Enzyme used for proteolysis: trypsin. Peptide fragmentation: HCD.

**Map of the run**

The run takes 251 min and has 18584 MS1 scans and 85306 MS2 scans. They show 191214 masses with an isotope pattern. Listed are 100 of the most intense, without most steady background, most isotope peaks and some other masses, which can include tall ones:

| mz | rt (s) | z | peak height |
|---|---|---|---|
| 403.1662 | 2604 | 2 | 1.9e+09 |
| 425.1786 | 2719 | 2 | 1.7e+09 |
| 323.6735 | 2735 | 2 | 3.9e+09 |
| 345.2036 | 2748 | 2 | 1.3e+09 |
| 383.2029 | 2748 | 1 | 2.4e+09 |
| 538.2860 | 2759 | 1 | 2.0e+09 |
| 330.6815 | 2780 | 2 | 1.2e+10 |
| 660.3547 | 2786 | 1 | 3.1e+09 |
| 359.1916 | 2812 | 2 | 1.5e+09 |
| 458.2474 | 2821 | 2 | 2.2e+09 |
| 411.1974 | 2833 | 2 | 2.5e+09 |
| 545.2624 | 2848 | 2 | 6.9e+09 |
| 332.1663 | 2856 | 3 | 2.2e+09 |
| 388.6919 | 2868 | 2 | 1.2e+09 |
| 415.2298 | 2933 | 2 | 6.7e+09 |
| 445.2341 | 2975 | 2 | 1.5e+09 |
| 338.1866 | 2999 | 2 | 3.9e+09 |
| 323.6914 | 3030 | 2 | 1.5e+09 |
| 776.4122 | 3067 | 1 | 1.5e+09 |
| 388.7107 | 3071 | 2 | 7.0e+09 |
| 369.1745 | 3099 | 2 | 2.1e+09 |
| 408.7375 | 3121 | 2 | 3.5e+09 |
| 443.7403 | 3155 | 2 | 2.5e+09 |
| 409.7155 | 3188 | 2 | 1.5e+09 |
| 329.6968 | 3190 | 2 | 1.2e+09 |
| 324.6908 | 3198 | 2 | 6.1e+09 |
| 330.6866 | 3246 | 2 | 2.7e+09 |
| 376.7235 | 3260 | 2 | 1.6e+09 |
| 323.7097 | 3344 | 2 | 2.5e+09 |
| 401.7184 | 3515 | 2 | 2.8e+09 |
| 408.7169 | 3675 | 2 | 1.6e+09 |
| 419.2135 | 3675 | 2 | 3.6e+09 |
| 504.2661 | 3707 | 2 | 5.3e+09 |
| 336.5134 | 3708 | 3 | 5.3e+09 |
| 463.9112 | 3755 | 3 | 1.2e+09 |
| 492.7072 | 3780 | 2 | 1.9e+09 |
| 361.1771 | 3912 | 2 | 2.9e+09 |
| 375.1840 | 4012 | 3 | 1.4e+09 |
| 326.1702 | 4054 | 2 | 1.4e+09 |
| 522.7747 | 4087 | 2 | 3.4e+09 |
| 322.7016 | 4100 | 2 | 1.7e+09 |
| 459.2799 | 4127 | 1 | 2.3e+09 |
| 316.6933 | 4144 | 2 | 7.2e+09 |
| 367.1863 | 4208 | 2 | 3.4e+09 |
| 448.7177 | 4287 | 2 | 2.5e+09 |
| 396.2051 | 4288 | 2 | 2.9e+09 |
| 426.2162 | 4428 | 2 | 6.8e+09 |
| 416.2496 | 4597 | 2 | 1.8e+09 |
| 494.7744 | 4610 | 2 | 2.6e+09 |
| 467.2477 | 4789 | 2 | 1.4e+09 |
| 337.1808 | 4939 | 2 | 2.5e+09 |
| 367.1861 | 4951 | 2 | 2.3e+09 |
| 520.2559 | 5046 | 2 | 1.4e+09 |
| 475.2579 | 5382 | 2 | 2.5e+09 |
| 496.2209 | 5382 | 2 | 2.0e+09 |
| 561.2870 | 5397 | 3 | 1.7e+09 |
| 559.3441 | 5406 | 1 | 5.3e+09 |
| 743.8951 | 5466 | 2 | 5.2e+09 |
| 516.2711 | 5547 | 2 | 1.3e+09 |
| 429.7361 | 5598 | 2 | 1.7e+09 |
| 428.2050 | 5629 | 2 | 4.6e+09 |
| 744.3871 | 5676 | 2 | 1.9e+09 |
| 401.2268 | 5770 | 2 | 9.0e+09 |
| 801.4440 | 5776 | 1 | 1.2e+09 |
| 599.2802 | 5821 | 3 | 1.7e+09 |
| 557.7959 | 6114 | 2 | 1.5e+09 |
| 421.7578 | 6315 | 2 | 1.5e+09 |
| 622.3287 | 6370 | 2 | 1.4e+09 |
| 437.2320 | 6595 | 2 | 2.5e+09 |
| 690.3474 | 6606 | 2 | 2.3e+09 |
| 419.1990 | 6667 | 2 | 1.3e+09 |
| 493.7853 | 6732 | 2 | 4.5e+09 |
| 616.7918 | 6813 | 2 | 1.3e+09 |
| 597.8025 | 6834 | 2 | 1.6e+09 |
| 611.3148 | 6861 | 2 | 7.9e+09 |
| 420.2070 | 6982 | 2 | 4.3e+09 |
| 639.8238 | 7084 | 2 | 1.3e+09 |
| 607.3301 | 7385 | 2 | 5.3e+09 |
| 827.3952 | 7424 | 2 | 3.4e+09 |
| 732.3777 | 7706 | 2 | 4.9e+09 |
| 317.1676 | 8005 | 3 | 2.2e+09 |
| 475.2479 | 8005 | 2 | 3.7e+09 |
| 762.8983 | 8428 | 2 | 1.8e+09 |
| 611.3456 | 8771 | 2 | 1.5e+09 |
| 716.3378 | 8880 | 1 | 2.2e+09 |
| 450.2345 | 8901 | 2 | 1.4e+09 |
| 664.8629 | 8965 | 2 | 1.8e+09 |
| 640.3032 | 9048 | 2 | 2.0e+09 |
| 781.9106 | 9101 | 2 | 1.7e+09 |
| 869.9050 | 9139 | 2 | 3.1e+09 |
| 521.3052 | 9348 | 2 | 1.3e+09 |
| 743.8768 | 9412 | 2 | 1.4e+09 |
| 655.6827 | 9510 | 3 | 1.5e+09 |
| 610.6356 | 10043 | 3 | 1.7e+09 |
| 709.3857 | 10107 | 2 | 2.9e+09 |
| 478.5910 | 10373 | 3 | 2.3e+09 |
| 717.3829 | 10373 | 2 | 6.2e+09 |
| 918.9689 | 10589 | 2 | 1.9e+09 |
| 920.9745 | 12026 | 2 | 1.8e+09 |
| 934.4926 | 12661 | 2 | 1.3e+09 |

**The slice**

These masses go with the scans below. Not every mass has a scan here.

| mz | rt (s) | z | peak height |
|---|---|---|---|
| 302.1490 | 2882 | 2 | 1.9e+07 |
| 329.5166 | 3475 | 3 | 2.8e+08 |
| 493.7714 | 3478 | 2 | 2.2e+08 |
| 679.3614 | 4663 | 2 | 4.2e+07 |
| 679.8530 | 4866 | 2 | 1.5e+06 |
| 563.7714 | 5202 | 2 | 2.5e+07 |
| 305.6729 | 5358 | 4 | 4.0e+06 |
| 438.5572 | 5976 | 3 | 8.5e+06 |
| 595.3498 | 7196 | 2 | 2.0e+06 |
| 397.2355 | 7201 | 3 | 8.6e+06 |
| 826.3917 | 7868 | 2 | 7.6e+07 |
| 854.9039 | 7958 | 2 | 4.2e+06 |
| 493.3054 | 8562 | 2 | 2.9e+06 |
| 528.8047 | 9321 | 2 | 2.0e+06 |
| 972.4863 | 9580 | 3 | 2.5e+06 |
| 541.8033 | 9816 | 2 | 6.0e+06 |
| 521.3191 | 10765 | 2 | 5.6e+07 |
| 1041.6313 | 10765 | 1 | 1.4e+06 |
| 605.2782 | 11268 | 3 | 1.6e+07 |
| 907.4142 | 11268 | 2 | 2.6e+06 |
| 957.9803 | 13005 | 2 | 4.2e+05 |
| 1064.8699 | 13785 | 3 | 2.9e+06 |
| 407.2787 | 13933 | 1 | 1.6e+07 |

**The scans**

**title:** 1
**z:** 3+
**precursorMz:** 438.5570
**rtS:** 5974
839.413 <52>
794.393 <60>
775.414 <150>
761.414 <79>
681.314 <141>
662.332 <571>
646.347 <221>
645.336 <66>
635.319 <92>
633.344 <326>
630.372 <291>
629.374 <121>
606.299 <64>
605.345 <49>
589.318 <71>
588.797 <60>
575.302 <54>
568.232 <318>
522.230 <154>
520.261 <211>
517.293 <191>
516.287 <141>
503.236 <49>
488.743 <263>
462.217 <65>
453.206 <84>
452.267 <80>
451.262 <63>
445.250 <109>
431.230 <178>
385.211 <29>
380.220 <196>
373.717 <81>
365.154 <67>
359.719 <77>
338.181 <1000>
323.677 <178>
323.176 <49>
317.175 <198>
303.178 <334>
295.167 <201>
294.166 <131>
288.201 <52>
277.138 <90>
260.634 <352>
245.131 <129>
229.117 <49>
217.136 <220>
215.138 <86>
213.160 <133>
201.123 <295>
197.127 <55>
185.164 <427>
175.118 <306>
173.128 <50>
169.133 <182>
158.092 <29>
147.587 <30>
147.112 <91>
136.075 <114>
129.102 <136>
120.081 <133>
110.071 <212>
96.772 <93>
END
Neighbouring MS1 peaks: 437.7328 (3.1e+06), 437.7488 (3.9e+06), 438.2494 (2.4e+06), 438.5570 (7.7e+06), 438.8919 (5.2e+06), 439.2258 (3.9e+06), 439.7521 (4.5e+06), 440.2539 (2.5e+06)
Peak labels: y1 +R = 175.12, y2 +Y = 338.18, y3 +D = 453.21, y4 +D = 568.23, y5 +L = 681.31, y6 +L = 794.39, y9(2+) +RPE = 588.80, b2 +HR = 294.17, b2(2+) = 147.59, b4 +PE = 520.26, b4(2+) = 260.63, b5 +L = 633.34, b5(2+) = 317.18, b6(2+) +L = 373.72, b7(2+) +D = 431.23, b8(2+) +D = 488.74, y1-17 = 158.09, b2-17 = 277.14, b4-17 = 503.24, a5 = 605.35, LD-28 internal = 201.12, LD internal = 229.12, imm H = 110.07, imm Y = 136.08
Match: HRPELLDDYR, confident, 99%

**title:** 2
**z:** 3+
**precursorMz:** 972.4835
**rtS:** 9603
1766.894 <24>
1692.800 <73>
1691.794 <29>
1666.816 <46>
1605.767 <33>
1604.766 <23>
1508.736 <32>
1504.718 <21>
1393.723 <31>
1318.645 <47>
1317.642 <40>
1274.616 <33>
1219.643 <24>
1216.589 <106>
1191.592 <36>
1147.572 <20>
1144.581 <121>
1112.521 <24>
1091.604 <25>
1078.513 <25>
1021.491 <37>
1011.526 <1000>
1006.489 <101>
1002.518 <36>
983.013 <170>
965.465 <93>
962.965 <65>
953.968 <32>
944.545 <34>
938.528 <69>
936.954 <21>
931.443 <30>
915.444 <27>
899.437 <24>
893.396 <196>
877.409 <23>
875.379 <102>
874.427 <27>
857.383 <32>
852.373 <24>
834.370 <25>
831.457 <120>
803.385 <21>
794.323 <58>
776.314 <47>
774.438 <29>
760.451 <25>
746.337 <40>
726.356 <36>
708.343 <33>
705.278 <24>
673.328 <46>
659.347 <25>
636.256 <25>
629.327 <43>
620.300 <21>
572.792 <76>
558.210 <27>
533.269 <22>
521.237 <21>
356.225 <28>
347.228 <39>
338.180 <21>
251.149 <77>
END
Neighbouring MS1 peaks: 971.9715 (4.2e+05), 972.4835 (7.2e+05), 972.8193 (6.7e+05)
Peak labels: y3 +SLK = 347.23, y8 = 774.44, y9 +G = 831.46, y10 +I = 944.55, y11 +F = 1091.60, y15 = 1393.72, y16 +D = 1508.74, y18 +SA = 1666.82, b16(2+) = 877.41, b11-18 = 1318.65, b13-18 = 1504.72
Match: M[Oxidation]LDAFSRK[Glutaryl]AVSADSSGAFIGGGELASLK, unlikely, 30%

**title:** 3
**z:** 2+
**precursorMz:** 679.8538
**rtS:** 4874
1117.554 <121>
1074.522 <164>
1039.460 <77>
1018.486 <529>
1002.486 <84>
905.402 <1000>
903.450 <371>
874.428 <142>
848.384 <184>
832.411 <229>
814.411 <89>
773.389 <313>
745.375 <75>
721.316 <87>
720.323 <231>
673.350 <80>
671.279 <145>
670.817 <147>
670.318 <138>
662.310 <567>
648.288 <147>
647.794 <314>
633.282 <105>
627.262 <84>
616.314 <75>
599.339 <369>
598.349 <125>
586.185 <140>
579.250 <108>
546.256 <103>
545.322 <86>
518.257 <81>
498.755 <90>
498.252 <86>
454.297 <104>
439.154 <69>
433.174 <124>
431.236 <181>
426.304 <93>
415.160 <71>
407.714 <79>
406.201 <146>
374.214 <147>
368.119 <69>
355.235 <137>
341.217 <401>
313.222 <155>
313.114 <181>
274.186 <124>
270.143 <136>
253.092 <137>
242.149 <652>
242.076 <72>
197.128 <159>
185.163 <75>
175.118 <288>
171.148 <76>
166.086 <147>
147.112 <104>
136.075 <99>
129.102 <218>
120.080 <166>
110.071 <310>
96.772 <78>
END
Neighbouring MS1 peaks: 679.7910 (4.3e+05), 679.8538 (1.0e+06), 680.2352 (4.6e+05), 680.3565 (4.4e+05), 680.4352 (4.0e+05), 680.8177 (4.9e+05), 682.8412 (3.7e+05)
Peak labels: y1 +R = 175.12, y3 +QQ = 431.24, y4 +N[Deamidated] = 546.26, y6 +SS = 720.32, y7 +Q = 848.38, y8 +G = 905.40, y9 +L = 1018.49, y10 +V = 1117.55, b3 +AAV = 242.15, b4 +V = 341.22, b5 +L = 454.30, a4 = 313.22, a5 = 426.30
Match: AAVVLGQSSN[Deamidated]QQR, probable, 95%

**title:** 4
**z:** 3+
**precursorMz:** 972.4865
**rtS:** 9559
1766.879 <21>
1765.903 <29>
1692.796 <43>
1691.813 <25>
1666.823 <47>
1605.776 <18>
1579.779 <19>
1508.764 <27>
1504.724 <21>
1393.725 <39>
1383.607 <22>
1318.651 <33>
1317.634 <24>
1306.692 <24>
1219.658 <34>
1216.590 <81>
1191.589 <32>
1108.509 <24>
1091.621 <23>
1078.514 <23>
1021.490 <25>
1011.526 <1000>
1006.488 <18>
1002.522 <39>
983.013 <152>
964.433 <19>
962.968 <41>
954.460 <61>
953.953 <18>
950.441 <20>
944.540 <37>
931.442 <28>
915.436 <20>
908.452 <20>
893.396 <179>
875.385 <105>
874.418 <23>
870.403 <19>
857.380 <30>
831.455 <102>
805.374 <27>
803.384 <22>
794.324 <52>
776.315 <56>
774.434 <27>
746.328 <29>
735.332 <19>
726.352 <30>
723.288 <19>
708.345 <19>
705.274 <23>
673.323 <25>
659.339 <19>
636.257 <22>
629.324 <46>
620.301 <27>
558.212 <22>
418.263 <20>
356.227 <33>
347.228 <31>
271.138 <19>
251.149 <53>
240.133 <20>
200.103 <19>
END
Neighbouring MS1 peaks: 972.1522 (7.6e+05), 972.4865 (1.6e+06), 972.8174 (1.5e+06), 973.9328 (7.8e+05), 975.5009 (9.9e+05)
Peak labels: y3 +SLK = 347.23, y4 +A = 418.26, y8 = 774.43, y9 +G = 831.46, y10 +I = 944.54, y11 +F = 1091.62, y13 +GA = 1219.66, y14 +S = 1306.69, y15 +S = 1393.73, y16 +D = 1508.76, y17 +A = 1579.78, y18 +S = 1666.82, y19 +V = 1765.90, b14(2+) = 805.37, b11-18 = 1318.65, b13-18 = 1504.72
Match: M[Oxidation]LDAFSRK[Glutaryl]AVSADSSGAFIGGGELASLK, unlikely, 30%

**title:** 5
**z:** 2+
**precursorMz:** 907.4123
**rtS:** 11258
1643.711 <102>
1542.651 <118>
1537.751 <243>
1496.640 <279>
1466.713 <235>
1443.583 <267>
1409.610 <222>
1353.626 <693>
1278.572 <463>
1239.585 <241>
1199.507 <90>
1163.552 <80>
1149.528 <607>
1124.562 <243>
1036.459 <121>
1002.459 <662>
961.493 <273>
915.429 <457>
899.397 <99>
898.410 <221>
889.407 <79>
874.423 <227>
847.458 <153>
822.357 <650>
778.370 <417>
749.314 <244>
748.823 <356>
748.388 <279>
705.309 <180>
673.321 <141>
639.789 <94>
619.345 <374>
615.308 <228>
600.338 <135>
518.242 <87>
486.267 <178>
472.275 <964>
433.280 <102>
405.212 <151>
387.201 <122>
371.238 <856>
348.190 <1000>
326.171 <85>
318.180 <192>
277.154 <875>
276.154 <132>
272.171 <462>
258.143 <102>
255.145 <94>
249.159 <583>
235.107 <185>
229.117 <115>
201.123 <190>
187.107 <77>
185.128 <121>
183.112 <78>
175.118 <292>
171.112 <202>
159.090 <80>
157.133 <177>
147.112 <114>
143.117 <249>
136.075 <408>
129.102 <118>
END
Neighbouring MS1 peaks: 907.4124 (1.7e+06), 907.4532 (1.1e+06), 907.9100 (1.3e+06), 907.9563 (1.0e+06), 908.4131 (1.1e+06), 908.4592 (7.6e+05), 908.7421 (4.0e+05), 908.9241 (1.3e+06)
Peak labels: y1 +R = 175.12, y2 +P = 272.17, y3 +V = 371.24, y4 +D = 486.27, y5 +E = 615.31, y6 +Y = 778.37, y7 +H = 915.43, y8 +S = 1002.46, y9 +F = 1149.53, y10 +E = 1278.57, y10(2+) = 639.79, y11 +M = 1409.61, y11(2+) = 705.31, y12 +S = 1496.64, y12(2+) = 748.82, y13 +F = 1643.71, y13(2+) = 822.36, b2 +GI = 171.11, b3 +F = 318.18, b4 +S = 405.21, b8 = 899.40, b9 +H = 1036.46, b10 +Y = 1199.51, b12 +ED = 1443.58, b13 +V = 1542.65, y2-17 = 255.15, b4-18 = 387.20, b5-18 = 518.24, a2 = 143.12, precursor-18(2+) = 898.41, FS internal = 235.11, IFS internal = 348.19, imm Y = 136.08
Match: GIFSMEFSHYEDVPR, confident, 99%

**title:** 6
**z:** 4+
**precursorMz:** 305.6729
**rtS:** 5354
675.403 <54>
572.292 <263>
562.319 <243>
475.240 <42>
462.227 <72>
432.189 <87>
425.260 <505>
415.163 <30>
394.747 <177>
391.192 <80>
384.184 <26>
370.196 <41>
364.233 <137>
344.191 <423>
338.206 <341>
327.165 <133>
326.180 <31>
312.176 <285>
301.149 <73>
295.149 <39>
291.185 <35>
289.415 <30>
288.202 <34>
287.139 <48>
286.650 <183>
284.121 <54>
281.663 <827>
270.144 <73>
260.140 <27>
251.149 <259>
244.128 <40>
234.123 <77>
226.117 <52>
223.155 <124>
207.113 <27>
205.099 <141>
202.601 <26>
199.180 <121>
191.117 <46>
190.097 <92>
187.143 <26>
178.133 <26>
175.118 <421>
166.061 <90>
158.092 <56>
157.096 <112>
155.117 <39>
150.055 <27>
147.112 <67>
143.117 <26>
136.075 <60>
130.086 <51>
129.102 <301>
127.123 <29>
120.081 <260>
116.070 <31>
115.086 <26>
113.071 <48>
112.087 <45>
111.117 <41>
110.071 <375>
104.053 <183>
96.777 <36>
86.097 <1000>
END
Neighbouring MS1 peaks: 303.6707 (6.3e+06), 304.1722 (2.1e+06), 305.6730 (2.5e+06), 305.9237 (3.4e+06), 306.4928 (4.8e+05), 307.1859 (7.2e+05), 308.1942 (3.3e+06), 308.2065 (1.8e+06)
Peak labels: y1 +R = 175.12, y2 +H = 312.18, y3 +I = 425.26, y4 +H = 562.32, y4(2+) = 281.66, y5 +L = 675.40, y5(2+) = 338.21, y6(2+) +L = 394.75, b2 +KN[Deamidated] = 244.13, b3 +G = 301.15, b4 +M = 432.19, y1-17 = 158.09, y2-17 = 295.15, b2-18 = 226.12, b3-17 = 284.12, b4-17 = 415.16, LH-28 internal = 223.16, LH internal = 251.15, LLH internal = 364.23, imm L/I = 86.10, imm M = 104.05, imm H = 110.07, imm R-17 = 112.09
Match: KN[Deamidated]GMLLHIHR, confident, 98%

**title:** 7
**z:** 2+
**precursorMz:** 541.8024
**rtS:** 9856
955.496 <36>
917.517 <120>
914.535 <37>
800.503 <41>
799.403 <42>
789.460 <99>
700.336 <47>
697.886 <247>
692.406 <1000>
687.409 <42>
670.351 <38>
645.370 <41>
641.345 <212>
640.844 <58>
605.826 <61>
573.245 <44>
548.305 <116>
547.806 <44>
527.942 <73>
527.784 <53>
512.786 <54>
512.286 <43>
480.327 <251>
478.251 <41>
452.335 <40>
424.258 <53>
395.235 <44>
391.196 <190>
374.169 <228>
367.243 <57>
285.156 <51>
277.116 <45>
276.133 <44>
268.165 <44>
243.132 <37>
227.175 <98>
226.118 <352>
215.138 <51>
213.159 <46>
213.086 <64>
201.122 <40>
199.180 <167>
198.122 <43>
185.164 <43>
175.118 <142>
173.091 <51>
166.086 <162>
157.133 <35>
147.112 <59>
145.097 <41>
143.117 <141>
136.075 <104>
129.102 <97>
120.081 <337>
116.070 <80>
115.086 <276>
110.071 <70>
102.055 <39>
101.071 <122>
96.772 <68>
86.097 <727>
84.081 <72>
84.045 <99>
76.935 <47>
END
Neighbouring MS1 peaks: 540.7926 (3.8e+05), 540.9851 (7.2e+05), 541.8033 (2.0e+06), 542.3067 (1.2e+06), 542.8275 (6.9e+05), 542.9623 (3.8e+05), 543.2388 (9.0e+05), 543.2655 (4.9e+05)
Peak labels: y1 +F = 166.09, y3 +PQ = 391.20, b3 +RPI = 367.24, b4 +L = 480.33, b6 +PD = 692.41, b7 +P = 789.46, b7(2+) = 395.24, b8 +Q = 917.52, y2-18 = 276.13, y2-17 = 277.12, y3-17 = 374.17, a4 = 452.34, PQ-28 internal = 198.12, IL-28 internal = 199.18, PD internal = 213.09, PQ internal = 226.12, IL internal = 227.18, imm Q-17 = 84.05, imm L/I = 86.10, imm Q = 101.07, imm F = 120.08
Match: RPILPDPQF, probable, 95%

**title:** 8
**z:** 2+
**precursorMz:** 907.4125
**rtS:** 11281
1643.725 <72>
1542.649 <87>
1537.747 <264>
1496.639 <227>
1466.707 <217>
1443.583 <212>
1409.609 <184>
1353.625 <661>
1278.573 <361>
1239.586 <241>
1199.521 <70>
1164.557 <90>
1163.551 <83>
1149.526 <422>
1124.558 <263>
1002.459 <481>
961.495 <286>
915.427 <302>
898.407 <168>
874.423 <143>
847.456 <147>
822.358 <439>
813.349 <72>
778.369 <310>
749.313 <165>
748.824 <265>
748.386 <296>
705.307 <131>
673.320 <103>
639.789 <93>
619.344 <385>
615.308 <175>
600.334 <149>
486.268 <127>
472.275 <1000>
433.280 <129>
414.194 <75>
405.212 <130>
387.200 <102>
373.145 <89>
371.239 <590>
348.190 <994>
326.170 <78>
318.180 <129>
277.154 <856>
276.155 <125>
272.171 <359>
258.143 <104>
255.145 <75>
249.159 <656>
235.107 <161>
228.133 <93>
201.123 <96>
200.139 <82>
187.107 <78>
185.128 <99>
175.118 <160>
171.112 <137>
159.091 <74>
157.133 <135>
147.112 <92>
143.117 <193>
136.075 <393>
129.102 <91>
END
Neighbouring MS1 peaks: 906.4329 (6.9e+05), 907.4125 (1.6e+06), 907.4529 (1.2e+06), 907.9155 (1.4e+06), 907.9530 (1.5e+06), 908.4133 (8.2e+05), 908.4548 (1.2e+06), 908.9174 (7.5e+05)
The same precursor as scan 5 and at about the same time. Shared peaks include scan 5's y9, y10, y10(2+), y11, y11(2+), y12, y12(2+) and y13(2+).
Peak labels: y1 +R = 175.12, y2 +P = 272.17, y3 +V = 371.24, y4 +D = 486.27, y5 +E = 615.31, y6 +Y = 778.37, y7 +H = 915.43, y8 +S = 1002.46, y9 +F = 1149.53, y10 +E = 1278.57, y10(2+) = 639.79, y11 +M = 1409.61, y11(2+) = 705.31, y12 +S = 1496.64, y12(2+) = 748.82, y13(2+) +F = 822.36, b2 +GI = 171.11, b3 +F = 318.18, b4 +S = 405.21, b10 = 1199.52, b12 +ED = 1443.58, b13 +V = 1542.65, y2-17 = 255.15, y13-18(2+) = 813.35, b4-18 = 387.20, a2 = 143.12, precursor-18(2+) = 898.41, FS internal = 235.11, IFS internal = 348.19, imm Y = 136.08
Match: GIFSMEFSHYEDVPR, confident, 99%

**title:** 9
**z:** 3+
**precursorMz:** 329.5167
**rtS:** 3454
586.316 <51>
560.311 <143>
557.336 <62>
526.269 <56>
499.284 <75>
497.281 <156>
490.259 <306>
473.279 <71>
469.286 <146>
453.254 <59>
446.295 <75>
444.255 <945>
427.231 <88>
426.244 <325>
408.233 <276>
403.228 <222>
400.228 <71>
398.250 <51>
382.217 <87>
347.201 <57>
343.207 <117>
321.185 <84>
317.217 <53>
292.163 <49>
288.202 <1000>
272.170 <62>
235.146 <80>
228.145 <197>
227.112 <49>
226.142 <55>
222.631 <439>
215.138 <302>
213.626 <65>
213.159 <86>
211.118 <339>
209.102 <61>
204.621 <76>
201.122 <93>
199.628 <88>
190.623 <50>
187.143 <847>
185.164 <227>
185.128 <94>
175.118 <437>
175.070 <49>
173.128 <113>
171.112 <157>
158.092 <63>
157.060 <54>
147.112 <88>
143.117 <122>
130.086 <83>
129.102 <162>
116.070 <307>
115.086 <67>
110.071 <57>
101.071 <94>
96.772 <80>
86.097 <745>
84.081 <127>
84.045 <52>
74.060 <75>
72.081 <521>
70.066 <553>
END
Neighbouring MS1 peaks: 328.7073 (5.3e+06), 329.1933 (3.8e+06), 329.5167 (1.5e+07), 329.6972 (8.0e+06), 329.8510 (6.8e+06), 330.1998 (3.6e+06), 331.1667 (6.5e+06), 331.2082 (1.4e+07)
Peak labels: y1 +R = 175.12, y2 +L = 288.20, y3 +D = 403.23, y4 +S = 490.26, b2 +AR = 228.15, b4 +PT = 426.24, b4(2+) = 213.63, b5 +A = 497.28, y1-17 = 158.09, b2-17 = 211.12, b4-18 = 408.23, b4-18(2+) = 204.62, a4 = 398.25, a5 = 469.29, imm P = 70.07, imm T = 74.06, imm L/I = 86.10
Match: ARPTASDLR, confident, 99%

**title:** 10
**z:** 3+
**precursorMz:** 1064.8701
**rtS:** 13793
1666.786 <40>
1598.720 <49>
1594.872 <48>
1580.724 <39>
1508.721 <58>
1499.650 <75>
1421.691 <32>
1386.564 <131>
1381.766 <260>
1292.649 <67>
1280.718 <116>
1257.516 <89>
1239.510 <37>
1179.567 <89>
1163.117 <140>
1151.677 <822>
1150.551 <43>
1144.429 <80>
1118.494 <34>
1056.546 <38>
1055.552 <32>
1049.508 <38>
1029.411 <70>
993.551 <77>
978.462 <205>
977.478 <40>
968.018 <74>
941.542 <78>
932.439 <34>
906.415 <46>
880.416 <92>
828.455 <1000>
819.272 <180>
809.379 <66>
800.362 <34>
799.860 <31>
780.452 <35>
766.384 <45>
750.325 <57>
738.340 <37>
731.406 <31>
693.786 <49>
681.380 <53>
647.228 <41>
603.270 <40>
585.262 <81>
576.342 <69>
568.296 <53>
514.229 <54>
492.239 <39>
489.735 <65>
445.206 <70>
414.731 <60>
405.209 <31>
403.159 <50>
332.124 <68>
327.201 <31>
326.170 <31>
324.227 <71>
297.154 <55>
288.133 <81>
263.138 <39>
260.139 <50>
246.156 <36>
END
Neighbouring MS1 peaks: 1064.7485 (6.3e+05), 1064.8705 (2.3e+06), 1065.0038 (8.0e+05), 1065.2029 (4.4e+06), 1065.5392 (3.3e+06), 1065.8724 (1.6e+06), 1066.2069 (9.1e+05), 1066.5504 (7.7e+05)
Peak labels: none made
Match: no reliable match

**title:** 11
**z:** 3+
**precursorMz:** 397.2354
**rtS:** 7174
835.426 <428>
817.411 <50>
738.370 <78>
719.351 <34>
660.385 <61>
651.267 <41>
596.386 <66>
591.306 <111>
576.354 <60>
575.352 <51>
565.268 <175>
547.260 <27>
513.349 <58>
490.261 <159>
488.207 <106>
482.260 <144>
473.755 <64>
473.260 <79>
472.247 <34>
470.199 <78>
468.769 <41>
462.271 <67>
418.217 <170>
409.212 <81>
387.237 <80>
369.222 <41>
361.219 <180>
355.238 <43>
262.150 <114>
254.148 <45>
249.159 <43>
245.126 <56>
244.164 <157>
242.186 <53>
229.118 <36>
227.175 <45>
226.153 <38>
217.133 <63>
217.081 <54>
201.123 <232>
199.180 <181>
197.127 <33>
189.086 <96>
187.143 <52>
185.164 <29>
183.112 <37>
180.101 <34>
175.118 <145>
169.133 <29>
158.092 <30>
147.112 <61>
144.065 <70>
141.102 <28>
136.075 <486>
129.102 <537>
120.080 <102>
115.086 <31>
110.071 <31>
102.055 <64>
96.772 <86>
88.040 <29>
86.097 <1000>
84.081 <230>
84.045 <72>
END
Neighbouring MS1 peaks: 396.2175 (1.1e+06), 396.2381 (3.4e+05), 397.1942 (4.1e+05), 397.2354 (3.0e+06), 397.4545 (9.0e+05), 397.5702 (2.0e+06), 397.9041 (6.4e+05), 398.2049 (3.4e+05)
Peak labels: y1 +R = 175.12, y2 +S = 262.15, y3 +V = 361.22, y4 +E = 490.26, y5 +T = 591.31, y6 +F = 738.37, y7 +P = 835.43, y7(2+) = 418.22, y8(2+) +K = 482.26, b2 +LL = 227.18, y1-17 = 158.09, y2-17 = 245.13, y4-18 = 472.25, y7-18 = 817.41, y7-18(2+) = 409.21, y8-18(2+) = 473.26, y8-17(2+) = 473.76, b3-18(2+) = 169.13, a2 = 199.18, EV-28 internal = 201.12, KP internal = 226.15, EV internal = 229.12, LK internal = 242.19, imm E-18 = 84.05, imm K-17 = 84.08, imm L/I = 86.10, imm E = 102.06, imm F = 120.08
Match: LLKPFTEVSR, confident, 99%

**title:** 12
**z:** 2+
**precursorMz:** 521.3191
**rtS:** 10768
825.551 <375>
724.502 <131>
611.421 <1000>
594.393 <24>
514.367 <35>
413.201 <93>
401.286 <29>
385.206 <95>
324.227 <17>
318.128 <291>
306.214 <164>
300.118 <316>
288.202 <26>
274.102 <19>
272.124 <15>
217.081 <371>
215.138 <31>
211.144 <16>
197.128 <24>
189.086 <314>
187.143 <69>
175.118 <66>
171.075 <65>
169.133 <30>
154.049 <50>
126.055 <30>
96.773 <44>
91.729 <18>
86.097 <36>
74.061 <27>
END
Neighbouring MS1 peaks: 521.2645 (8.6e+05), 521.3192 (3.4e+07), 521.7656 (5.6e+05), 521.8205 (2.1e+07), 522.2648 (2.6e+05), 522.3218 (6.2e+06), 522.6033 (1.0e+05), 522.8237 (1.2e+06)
Peak labels: y1 +R = 175.12, y2 +L = 288.20, y3 +L = 401.29, y4 +L = 514.37, y5 +P = 611.42, y5(2+) = 306.21, y6 +L = 724.50, y7 +T = 825.55, b2 +SE = 217.08, b3 +T = 318.13, y5-17 = 594.39, b3-18 = 300.12, b4-18 = 413.20, a2 = 189.09, TL-28 internal = 187.14, TL-18 internal = 197.13, LP internal = 211.14, TL internal = 215.14, LPL internal = 324.23, imm T = 74.06, imm L/I = 86.10
Match: SETLPLLLR, confident, 99%

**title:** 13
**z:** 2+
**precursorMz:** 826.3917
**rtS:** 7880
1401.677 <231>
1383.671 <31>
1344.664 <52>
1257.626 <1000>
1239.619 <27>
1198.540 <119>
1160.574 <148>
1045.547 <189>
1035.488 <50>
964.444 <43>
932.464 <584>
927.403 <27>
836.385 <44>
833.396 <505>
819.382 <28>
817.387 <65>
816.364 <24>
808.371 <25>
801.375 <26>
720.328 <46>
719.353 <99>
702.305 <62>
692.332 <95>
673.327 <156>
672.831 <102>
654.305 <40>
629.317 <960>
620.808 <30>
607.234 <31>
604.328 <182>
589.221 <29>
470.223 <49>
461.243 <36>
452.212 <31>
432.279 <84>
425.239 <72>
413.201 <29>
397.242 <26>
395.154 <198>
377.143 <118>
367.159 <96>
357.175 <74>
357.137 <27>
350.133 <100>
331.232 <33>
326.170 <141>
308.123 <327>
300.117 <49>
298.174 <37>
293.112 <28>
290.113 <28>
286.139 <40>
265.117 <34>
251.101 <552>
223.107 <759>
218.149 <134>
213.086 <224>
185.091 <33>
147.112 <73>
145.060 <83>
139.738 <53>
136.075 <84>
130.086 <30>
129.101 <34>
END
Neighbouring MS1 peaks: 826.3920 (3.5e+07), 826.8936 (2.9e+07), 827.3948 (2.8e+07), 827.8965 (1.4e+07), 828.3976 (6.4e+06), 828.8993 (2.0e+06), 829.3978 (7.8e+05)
Peak labels: y1 +K = 147.11, y2 +A = 218.15, y3 +I = 331.23, y4 +T = 432.28, y6 +GD = 604.33, y7 +D = 719.35, y8 +N = 833.40, y9 +V = 932.46, y10 +I = 1045.55, y11 +D = 1160.57, y12 +P = 1257.63, y12(2+) = 629.32, y13 +S = 1344.66, y13(2+) = 672.83, y14 +G = 1401.68, b2 +SY = 251.10, b3 +G = 308.12, b4 +S = 395.15, b6 +PD = 607.23, b8 +IV = 819.38, y1-18 = 129.10, y1-17 = 130.09, y8-17 = 816.36, y12-18 = 1239.62, y12-17(2+) = 620.81, y14-18 = 1383.67, y14-18(2+) = 692.33, b3-18 = 290.11, b4-18 = 377.14, b6-18 = 589.22, b7-18 = 702.31, b8-18 = 801.38, a2 = 223.11, a4 = 367.16, precursor-18(2+) = 817.39, GS internal = 145.06, SP internal = 185.09, PD internal = 213.09, SPD internal = 300.12, PDI internal = 326.17, GSPD internal = 357.14, SPDI internal = 413.20, PDIV internal = 425.24, PDIVND internal = 654.31, imm Y = 136.08, y13(2+) iso1 = 673.33
Match: SYGSPDIVNDGDTIAK, confident, 99%

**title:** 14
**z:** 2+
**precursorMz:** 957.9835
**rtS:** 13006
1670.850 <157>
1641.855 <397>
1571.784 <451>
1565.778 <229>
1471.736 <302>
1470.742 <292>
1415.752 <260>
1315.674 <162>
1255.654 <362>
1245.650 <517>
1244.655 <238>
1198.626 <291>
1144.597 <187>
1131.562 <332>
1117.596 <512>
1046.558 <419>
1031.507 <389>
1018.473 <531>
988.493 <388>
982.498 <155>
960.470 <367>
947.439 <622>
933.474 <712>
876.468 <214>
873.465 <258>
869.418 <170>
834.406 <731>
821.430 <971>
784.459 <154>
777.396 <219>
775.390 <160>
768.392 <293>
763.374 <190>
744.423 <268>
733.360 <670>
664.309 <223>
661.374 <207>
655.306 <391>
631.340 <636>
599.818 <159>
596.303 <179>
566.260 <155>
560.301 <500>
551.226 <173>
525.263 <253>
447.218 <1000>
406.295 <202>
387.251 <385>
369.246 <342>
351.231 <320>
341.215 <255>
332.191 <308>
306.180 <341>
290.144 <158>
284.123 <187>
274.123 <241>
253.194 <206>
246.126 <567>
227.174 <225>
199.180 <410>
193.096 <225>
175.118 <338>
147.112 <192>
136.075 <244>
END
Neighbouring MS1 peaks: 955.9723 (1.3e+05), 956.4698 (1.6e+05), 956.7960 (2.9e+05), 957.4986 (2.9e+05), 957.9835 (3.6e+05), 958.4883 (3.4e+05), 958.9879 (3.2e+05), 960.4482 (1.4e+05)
Peak labels: y1 +R = 175.12, y6 = 733.36, y7 +T = 834.41, y8 +V = 933.47, y9 +I = 1046.56, y10 +A = 1117.60, y11 +Q = 1245.65, y13 +GL = 1415.75, y15 +PE = 1641.86, y15(2+) = 821.43, b2 +C[Carbamidomethyl]L = 274.12, b8 = 869.42, b9 +I = 982.50, a2 = 246.13, PEG internal = 284.12, PEGLQ internal = 525.26, PEGLQA internal = 596.30
Match: C[Carbamidomethyl]LPEGLQAIVTPSSWTR, confident, 99%

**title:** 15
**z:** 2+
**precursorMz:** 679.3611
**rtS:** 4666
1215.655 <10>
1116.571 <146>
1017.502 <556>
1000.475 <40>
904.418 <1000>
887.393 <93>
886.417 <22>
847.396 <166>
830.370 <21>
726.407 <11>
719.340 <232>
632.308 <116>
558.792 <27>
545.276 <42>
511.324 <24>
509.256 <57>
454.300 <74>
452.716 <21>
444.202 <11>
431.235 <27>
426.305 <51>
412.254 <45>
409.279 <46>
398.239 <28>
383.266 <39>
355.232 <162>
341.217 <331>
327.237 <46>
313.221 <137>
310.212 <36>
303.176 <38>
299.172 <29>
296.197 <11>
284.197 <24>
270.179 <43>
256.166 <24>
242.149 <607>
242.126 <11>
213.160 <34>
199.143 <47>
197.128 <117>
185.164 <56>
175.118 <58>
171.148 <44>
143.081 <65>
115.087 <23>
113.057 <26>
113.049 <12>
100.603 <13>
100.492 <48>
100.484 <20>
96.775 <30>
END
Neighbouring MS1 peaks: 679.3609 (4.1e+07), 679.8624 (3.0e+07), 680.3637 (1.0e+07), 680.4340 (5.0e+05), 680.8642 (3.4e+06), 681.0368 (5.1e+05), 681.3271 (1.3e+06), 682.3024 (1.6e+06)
Relative to scan 3, this peptide measures about 0.99 Da lighter. The peaks in common include scan 3's b3, b4, b5, y1 and y3. Moved by the same mass: that scan's y4 to 545.28, y6 to 719.34, y7 to 847.40, y8 to 904.42, y9 to 1017.50.
Peak labels: y1 +R = 175.12, y2 +Q = 303.18, y3 +Q = 431.24, y4 +N = 545.28, y5 +S = 632.31, y6 +S = 719.34, y7 +Q = 847.40, y8 +G = 904.42, y8(2+) = 452.72, y9 +L = 1017.50, y9(2+) = 509.26, y10 +V = 1116.57, y10(2+) = 558.79, b2 +AA = 143.08, b3 +V = 242.15, b4 +V = 341.22, b5 +L = 454.30, b6 +G = 511.32, b8 +QS = 726.41, y7-17 = 830.37, y8-18 = 886.42, y8-17 = 887.39, y8-17(2+) = 444.20, y9-17 = 1000.48, a2 = 115.09, a4 = 313.22, a5 = 426.31, VV-28 internal = 171.15, VL-28 internal = 185.16, VV internal = 199.14, VL internal = 213.16, AVV internal = 270.18, LGQ internal = 299.17, AVVL internal = 383.27, VLGQ internal = 398.24
Match: AAVVLGQSSNQQR, confident, 99%

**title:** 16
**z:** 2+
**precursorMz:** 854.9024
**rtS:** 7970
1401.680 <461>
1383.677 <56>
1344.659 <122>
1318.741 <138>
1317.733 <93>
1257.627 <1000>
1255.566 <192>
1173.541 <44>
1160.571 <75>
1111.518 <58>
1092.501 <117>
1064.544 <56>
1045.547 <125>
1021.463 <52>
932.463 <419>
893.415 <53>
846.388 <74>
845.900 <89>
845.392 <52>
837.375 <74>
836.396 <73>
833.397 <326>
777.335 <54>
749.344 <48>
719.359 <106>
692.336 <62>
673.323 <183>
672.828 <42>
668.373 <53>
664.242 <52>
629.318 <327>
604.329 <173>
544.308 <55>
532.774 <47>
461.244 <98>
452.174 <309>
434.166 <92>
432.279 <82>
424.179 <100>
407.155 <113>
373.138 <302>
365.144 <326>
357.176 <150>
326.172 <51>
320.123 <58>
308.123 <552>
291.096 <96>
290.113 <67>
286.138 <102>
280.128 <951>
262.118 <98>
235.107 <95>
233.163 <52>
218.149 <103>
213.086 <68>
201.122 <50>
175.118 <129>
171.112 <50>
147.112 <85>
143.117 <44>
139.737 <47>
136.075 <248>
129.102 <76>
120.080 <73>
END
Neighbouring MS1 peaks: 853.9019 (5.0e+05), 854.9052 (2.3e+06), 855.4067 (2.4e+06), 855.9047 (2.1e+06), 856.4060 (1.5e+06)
Peak labels: y1 +K = 147.11, y2 +A = 218.15, y4 +TI = 432.28, y6 +GD = 604.33, y7 +D = 719.36, y8 +N = 833.40, y9 +V = 932.46, y10 +I = 1045.55, y11 +D = 1160.57, y12 +P = 1257.63, y12(2+) = 629.32, y13 +S = 1344.66, y13(2+) = 672.83, y14 +G = 1401.68, b2 +[Carbamidomethyl]-SY = 308.12, b3 +G = 365.14, b4 +S = 452.17, b7 +PDI = 777.34, y1-18 = 129.10, y2-17 = 201.12, y14-18 = 1383.68, y14-18(2+) = 692.34, b2-18 = 290.11, b4-18 = 434.17, a2 = 280.13, a4 = 424.18, a7 = 749.34, precursor-18(2+) = 845.90, precursor-17(2+) = 846.39, PD internal = 213.09, PDI internal = 326.17, imm Y = 136.08
Match: [Carbamidomethyl]-SYGSPDIVNDGDTIAK, unlikely, 35%

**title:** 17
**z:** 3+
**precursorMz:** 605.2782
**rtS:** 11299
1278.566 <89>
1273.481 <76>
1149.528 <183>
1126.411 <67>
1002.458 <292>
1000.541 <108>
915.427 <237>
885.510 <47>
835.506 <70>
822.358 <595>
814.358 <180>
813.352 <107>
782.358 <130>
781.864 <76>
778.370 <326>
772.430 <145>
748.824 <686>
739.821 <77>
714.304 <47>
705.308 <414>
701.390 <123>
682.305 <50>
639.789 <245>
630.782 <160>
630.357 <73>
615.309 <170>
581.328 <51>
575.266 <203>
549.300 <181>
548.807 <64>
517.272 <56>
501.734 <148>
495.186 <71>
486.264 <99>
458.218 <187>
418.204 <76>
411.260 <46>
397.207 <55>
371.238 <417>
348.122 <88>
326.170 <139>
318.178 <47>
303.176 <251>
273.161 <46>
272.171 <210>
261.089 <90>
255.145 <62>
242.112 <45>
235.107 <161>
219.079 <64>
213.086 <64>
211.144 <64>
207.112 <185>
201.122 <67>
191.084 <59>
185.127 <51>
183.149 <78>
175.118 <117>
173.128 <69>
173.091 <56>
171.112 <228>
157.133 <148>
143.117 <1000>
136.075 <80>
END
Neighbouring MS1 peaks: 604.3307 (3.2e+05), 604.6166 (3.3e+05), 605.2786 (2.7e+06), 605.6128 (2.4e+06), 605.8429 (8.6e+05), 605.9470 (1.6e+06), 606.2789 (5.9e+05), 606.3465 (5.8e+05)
Same neutral mass as scan 8, at another charge and at about the same time. The peaks in common include that scan's y7, y8, y9, y10, y10(2+), y11(2+), y12(2+) and y13(2+).
Peak labels: y1 +R = 175.12, y2 +P = 272.17, y3 +V = 371.24, y4 +D = 486.26, y5 +E = 615.31, y6 +Y = 778.37, y7 +H = 915.43, y7(2+) = 458.22, y8 +S = 1002.46, y8(2+) = 501.73, y9 +F = 1149.53, y9(2+) = 575.27, y10 +E = 1278.57, y10(2+) = 639.79, y11(2+) +M = 705.31, y12(2+) +S = 748.82, y13(2+) +F = 822.36, b2 +GI = 171.11, b3 +F = 318.18, y2-17 = 255.15, y10-18(2+) = 630.78, y12-18(2+) = 739.82, y13-18(2+) = 813.35, a2 = 143.12, SM-28 internal = 191.08, FS-28 internal = 207.11, SM internal = 219.08, FS internal = 235.11, ME internal = 261.09, SME internal = 348.12, FSME internal = 495.19, imm Y = 136.08
Match: GIFSMEFSHYEDVPR, probable, 90%; or GIFSMEFSHYDEVPR, unlikely, 10%

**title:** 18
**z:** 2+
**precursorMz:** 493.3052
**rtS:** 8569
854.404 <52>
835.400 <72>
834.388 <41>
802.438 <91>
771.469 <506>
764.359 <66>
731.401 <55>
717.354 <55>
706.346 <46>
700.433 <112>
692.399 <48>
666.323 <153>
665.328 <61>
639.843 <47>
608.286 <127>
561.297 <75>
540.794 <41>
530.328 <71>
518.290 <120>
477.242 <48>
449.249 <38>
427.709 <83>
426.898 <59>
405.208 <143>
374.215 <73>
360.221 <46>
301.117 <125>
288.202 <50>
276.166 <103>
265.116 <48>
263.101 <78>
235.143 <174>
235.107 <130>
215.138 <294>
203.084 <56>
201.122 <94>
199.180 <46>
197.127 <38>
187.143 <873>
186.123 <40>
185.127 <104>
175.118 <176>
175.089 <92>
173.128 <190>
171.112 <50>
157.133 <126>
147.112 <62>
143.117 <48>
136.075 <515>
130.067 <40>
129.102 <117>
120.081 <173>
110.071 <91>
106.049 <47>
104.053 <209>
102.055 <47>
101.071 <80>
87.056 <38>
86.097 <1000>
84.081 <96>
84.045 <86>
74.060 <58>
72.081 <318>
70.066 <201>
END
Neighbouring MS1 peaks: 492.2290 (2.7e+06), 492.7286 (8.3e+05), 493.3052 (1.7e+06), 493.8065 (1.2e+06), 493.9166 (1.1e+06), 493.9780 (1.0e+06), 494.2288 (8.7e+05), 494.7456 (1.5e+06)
Peak labels: none made
Match: unknown

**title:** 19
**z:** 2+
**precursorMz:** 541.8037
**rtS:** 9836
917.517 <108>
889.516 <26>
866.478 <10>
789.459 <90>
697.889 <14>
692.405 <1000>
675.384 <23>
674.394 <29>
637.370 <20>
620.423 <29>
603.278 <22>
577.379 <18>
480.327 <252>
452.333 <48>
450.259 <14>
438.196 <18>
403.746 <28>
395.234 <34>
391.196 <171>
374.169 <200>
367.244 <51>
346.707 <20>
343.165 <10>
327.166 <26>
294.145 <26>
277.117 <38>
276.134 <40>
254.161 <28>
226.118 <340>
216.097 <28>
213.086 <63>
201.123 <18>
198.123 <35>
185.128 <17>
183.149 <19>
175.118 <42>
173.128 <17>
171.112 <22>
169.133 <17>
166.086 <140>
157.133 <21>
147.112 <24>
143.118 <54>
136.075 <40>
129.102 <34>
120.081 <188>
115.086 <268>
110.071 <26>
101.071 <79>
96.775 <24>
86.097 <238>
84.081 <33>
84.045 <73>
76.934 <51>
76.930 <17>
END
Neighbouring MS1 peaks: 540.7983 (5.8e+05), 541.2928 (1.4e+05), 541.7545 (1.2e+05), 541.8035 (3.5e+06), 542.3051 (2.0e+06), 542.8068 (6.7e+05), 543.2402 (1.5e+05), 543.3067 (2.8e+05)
Same precursor as scan 7 and at about the same time. The peaks in common include scan 7's b3, b4, b6, b7, b7(2+), b8, y1 and y3.
Peak labels: y1 +F = 166.09, y2 +Q = 294.15, y3 +P = 391.20, y5 +PD = 603.28, b2 +RP = 254.16, b3 +I = 367.24, b4 +L = 480.33, b5 +P = 577.38, b6 +D = 692.41, b6(2+) = 346.71, b7 +P = 789.46, b7(2+) = 395.23, b8 +Q = 917.52, y2-18 = 276.13, y2-17 = 277.12, y3-17 = 374.17, b6-18 = 674.39, b6-17 = 675.38, b8-18(2+) = 450.26, a4 = 452.33, a8 = 889.52, PQ-28 internal = 198.12, PD internal = 213.09, PQ internal = 226.12, PDPQ internal = 438.20, imm Q-17 = 84.05, imm L/I = 86.10, imm Q = 101.07, imm F = 120.08
Match: RPILPDPQF, confident, 99%

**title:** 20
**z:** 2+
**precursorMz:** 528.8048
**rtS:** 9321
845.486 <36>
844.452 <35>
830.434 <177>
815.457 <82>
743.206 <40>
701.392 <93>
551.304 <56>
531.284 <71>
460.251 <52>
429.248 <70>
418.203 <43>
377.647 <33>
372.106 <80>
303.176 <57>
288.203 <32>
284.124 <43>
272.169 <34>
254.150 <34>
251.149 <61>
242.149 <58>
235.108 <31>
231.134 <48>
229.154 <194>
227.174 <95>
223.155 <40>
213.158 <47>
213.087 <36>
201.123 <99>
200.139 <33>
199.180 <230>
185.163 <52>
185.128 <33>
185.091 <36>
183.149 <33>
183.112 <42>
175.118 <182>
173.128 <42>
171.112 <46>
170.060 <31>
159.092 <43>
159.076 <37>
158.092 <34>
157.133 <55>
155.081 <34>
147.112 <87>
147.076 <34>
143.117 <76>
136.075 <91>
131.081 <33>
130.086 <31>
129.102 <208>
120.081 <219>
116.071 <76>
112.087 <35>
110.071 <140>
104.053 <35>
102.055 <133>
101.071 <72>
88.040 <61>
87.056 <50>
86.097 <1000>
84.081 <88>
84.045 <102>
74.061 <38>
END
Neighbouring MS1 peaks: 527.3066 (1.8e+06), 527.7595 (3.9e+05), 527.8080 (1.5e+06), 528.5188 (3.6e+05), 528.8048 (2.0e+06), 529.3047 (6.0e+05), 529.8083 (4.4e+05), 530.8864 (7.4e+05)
Peak labels: y1 +R = 175.12, y3 +AG = 303.18, y4 +D = 418.20, y5 +L = 531.28, y7 +GI = 701.39, y8 +Q[Deamidated] = 830.43, b2 +LI = 227.17, y1-17 = 158.09, a2 = 199.18, imm L/I = 86.10, imm D = 88.04, imm R-17 = 112.09
Match: LIQ[Deamidated]GILDAGR, confident, 99%

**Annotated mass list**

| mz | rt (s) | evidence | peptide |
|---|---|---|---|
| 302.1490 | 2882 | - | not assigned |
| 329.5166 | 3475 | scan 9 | ARPTASDLR |
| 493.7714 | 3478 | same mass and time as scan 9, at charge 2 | ARPTASDLR |
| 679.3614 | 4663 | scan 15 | AAVVLGQSSNQQR |
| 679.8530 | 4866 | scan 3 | AAVVLGQSSN[Deamidated]QQR |
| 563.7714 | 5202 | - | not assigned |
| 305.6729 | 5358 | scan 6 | KN[Deamidated]GMLLHIHR |
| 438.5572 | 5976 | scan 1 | HRPELLDDYR |
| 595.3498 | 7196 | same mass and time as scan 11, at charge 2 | LLKPFTEVSR |
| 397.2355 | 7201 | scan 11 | LLKPFTEVSR |
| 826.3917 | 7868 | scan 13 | SYGSPDIVNDGDTIAK |
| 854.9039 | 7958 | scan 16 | [Carbamidomethyl]-SYGSPDIVNDGDTIAK (only a guess) |
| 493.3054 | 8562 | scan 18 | not assigned |
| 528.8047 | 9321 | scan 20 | LIQ[Deamidated]GILDAGR |
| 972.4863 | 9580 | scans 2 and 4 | M[Oxidation]LDAFSRK[Glutaryl]AVSADSSGAFIGGGELASLK (only a guess) |
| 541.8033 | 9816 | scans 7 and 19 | RPILPDPQF |
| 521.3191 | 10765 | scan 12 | SETLPLLLR |
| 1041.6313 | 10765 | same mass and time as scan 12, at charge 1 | SETLPLLLR |
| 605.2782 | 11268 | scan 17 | GIFSMEFSHYEDVPR |
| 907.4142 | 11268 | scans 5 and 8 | GIFSMEFSHYEDVPR |
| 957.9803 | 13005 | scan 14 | C[Carbamidomethyl]LPEGLQAIVTPSSWTR |
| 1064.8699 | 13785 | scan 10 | not assigned |
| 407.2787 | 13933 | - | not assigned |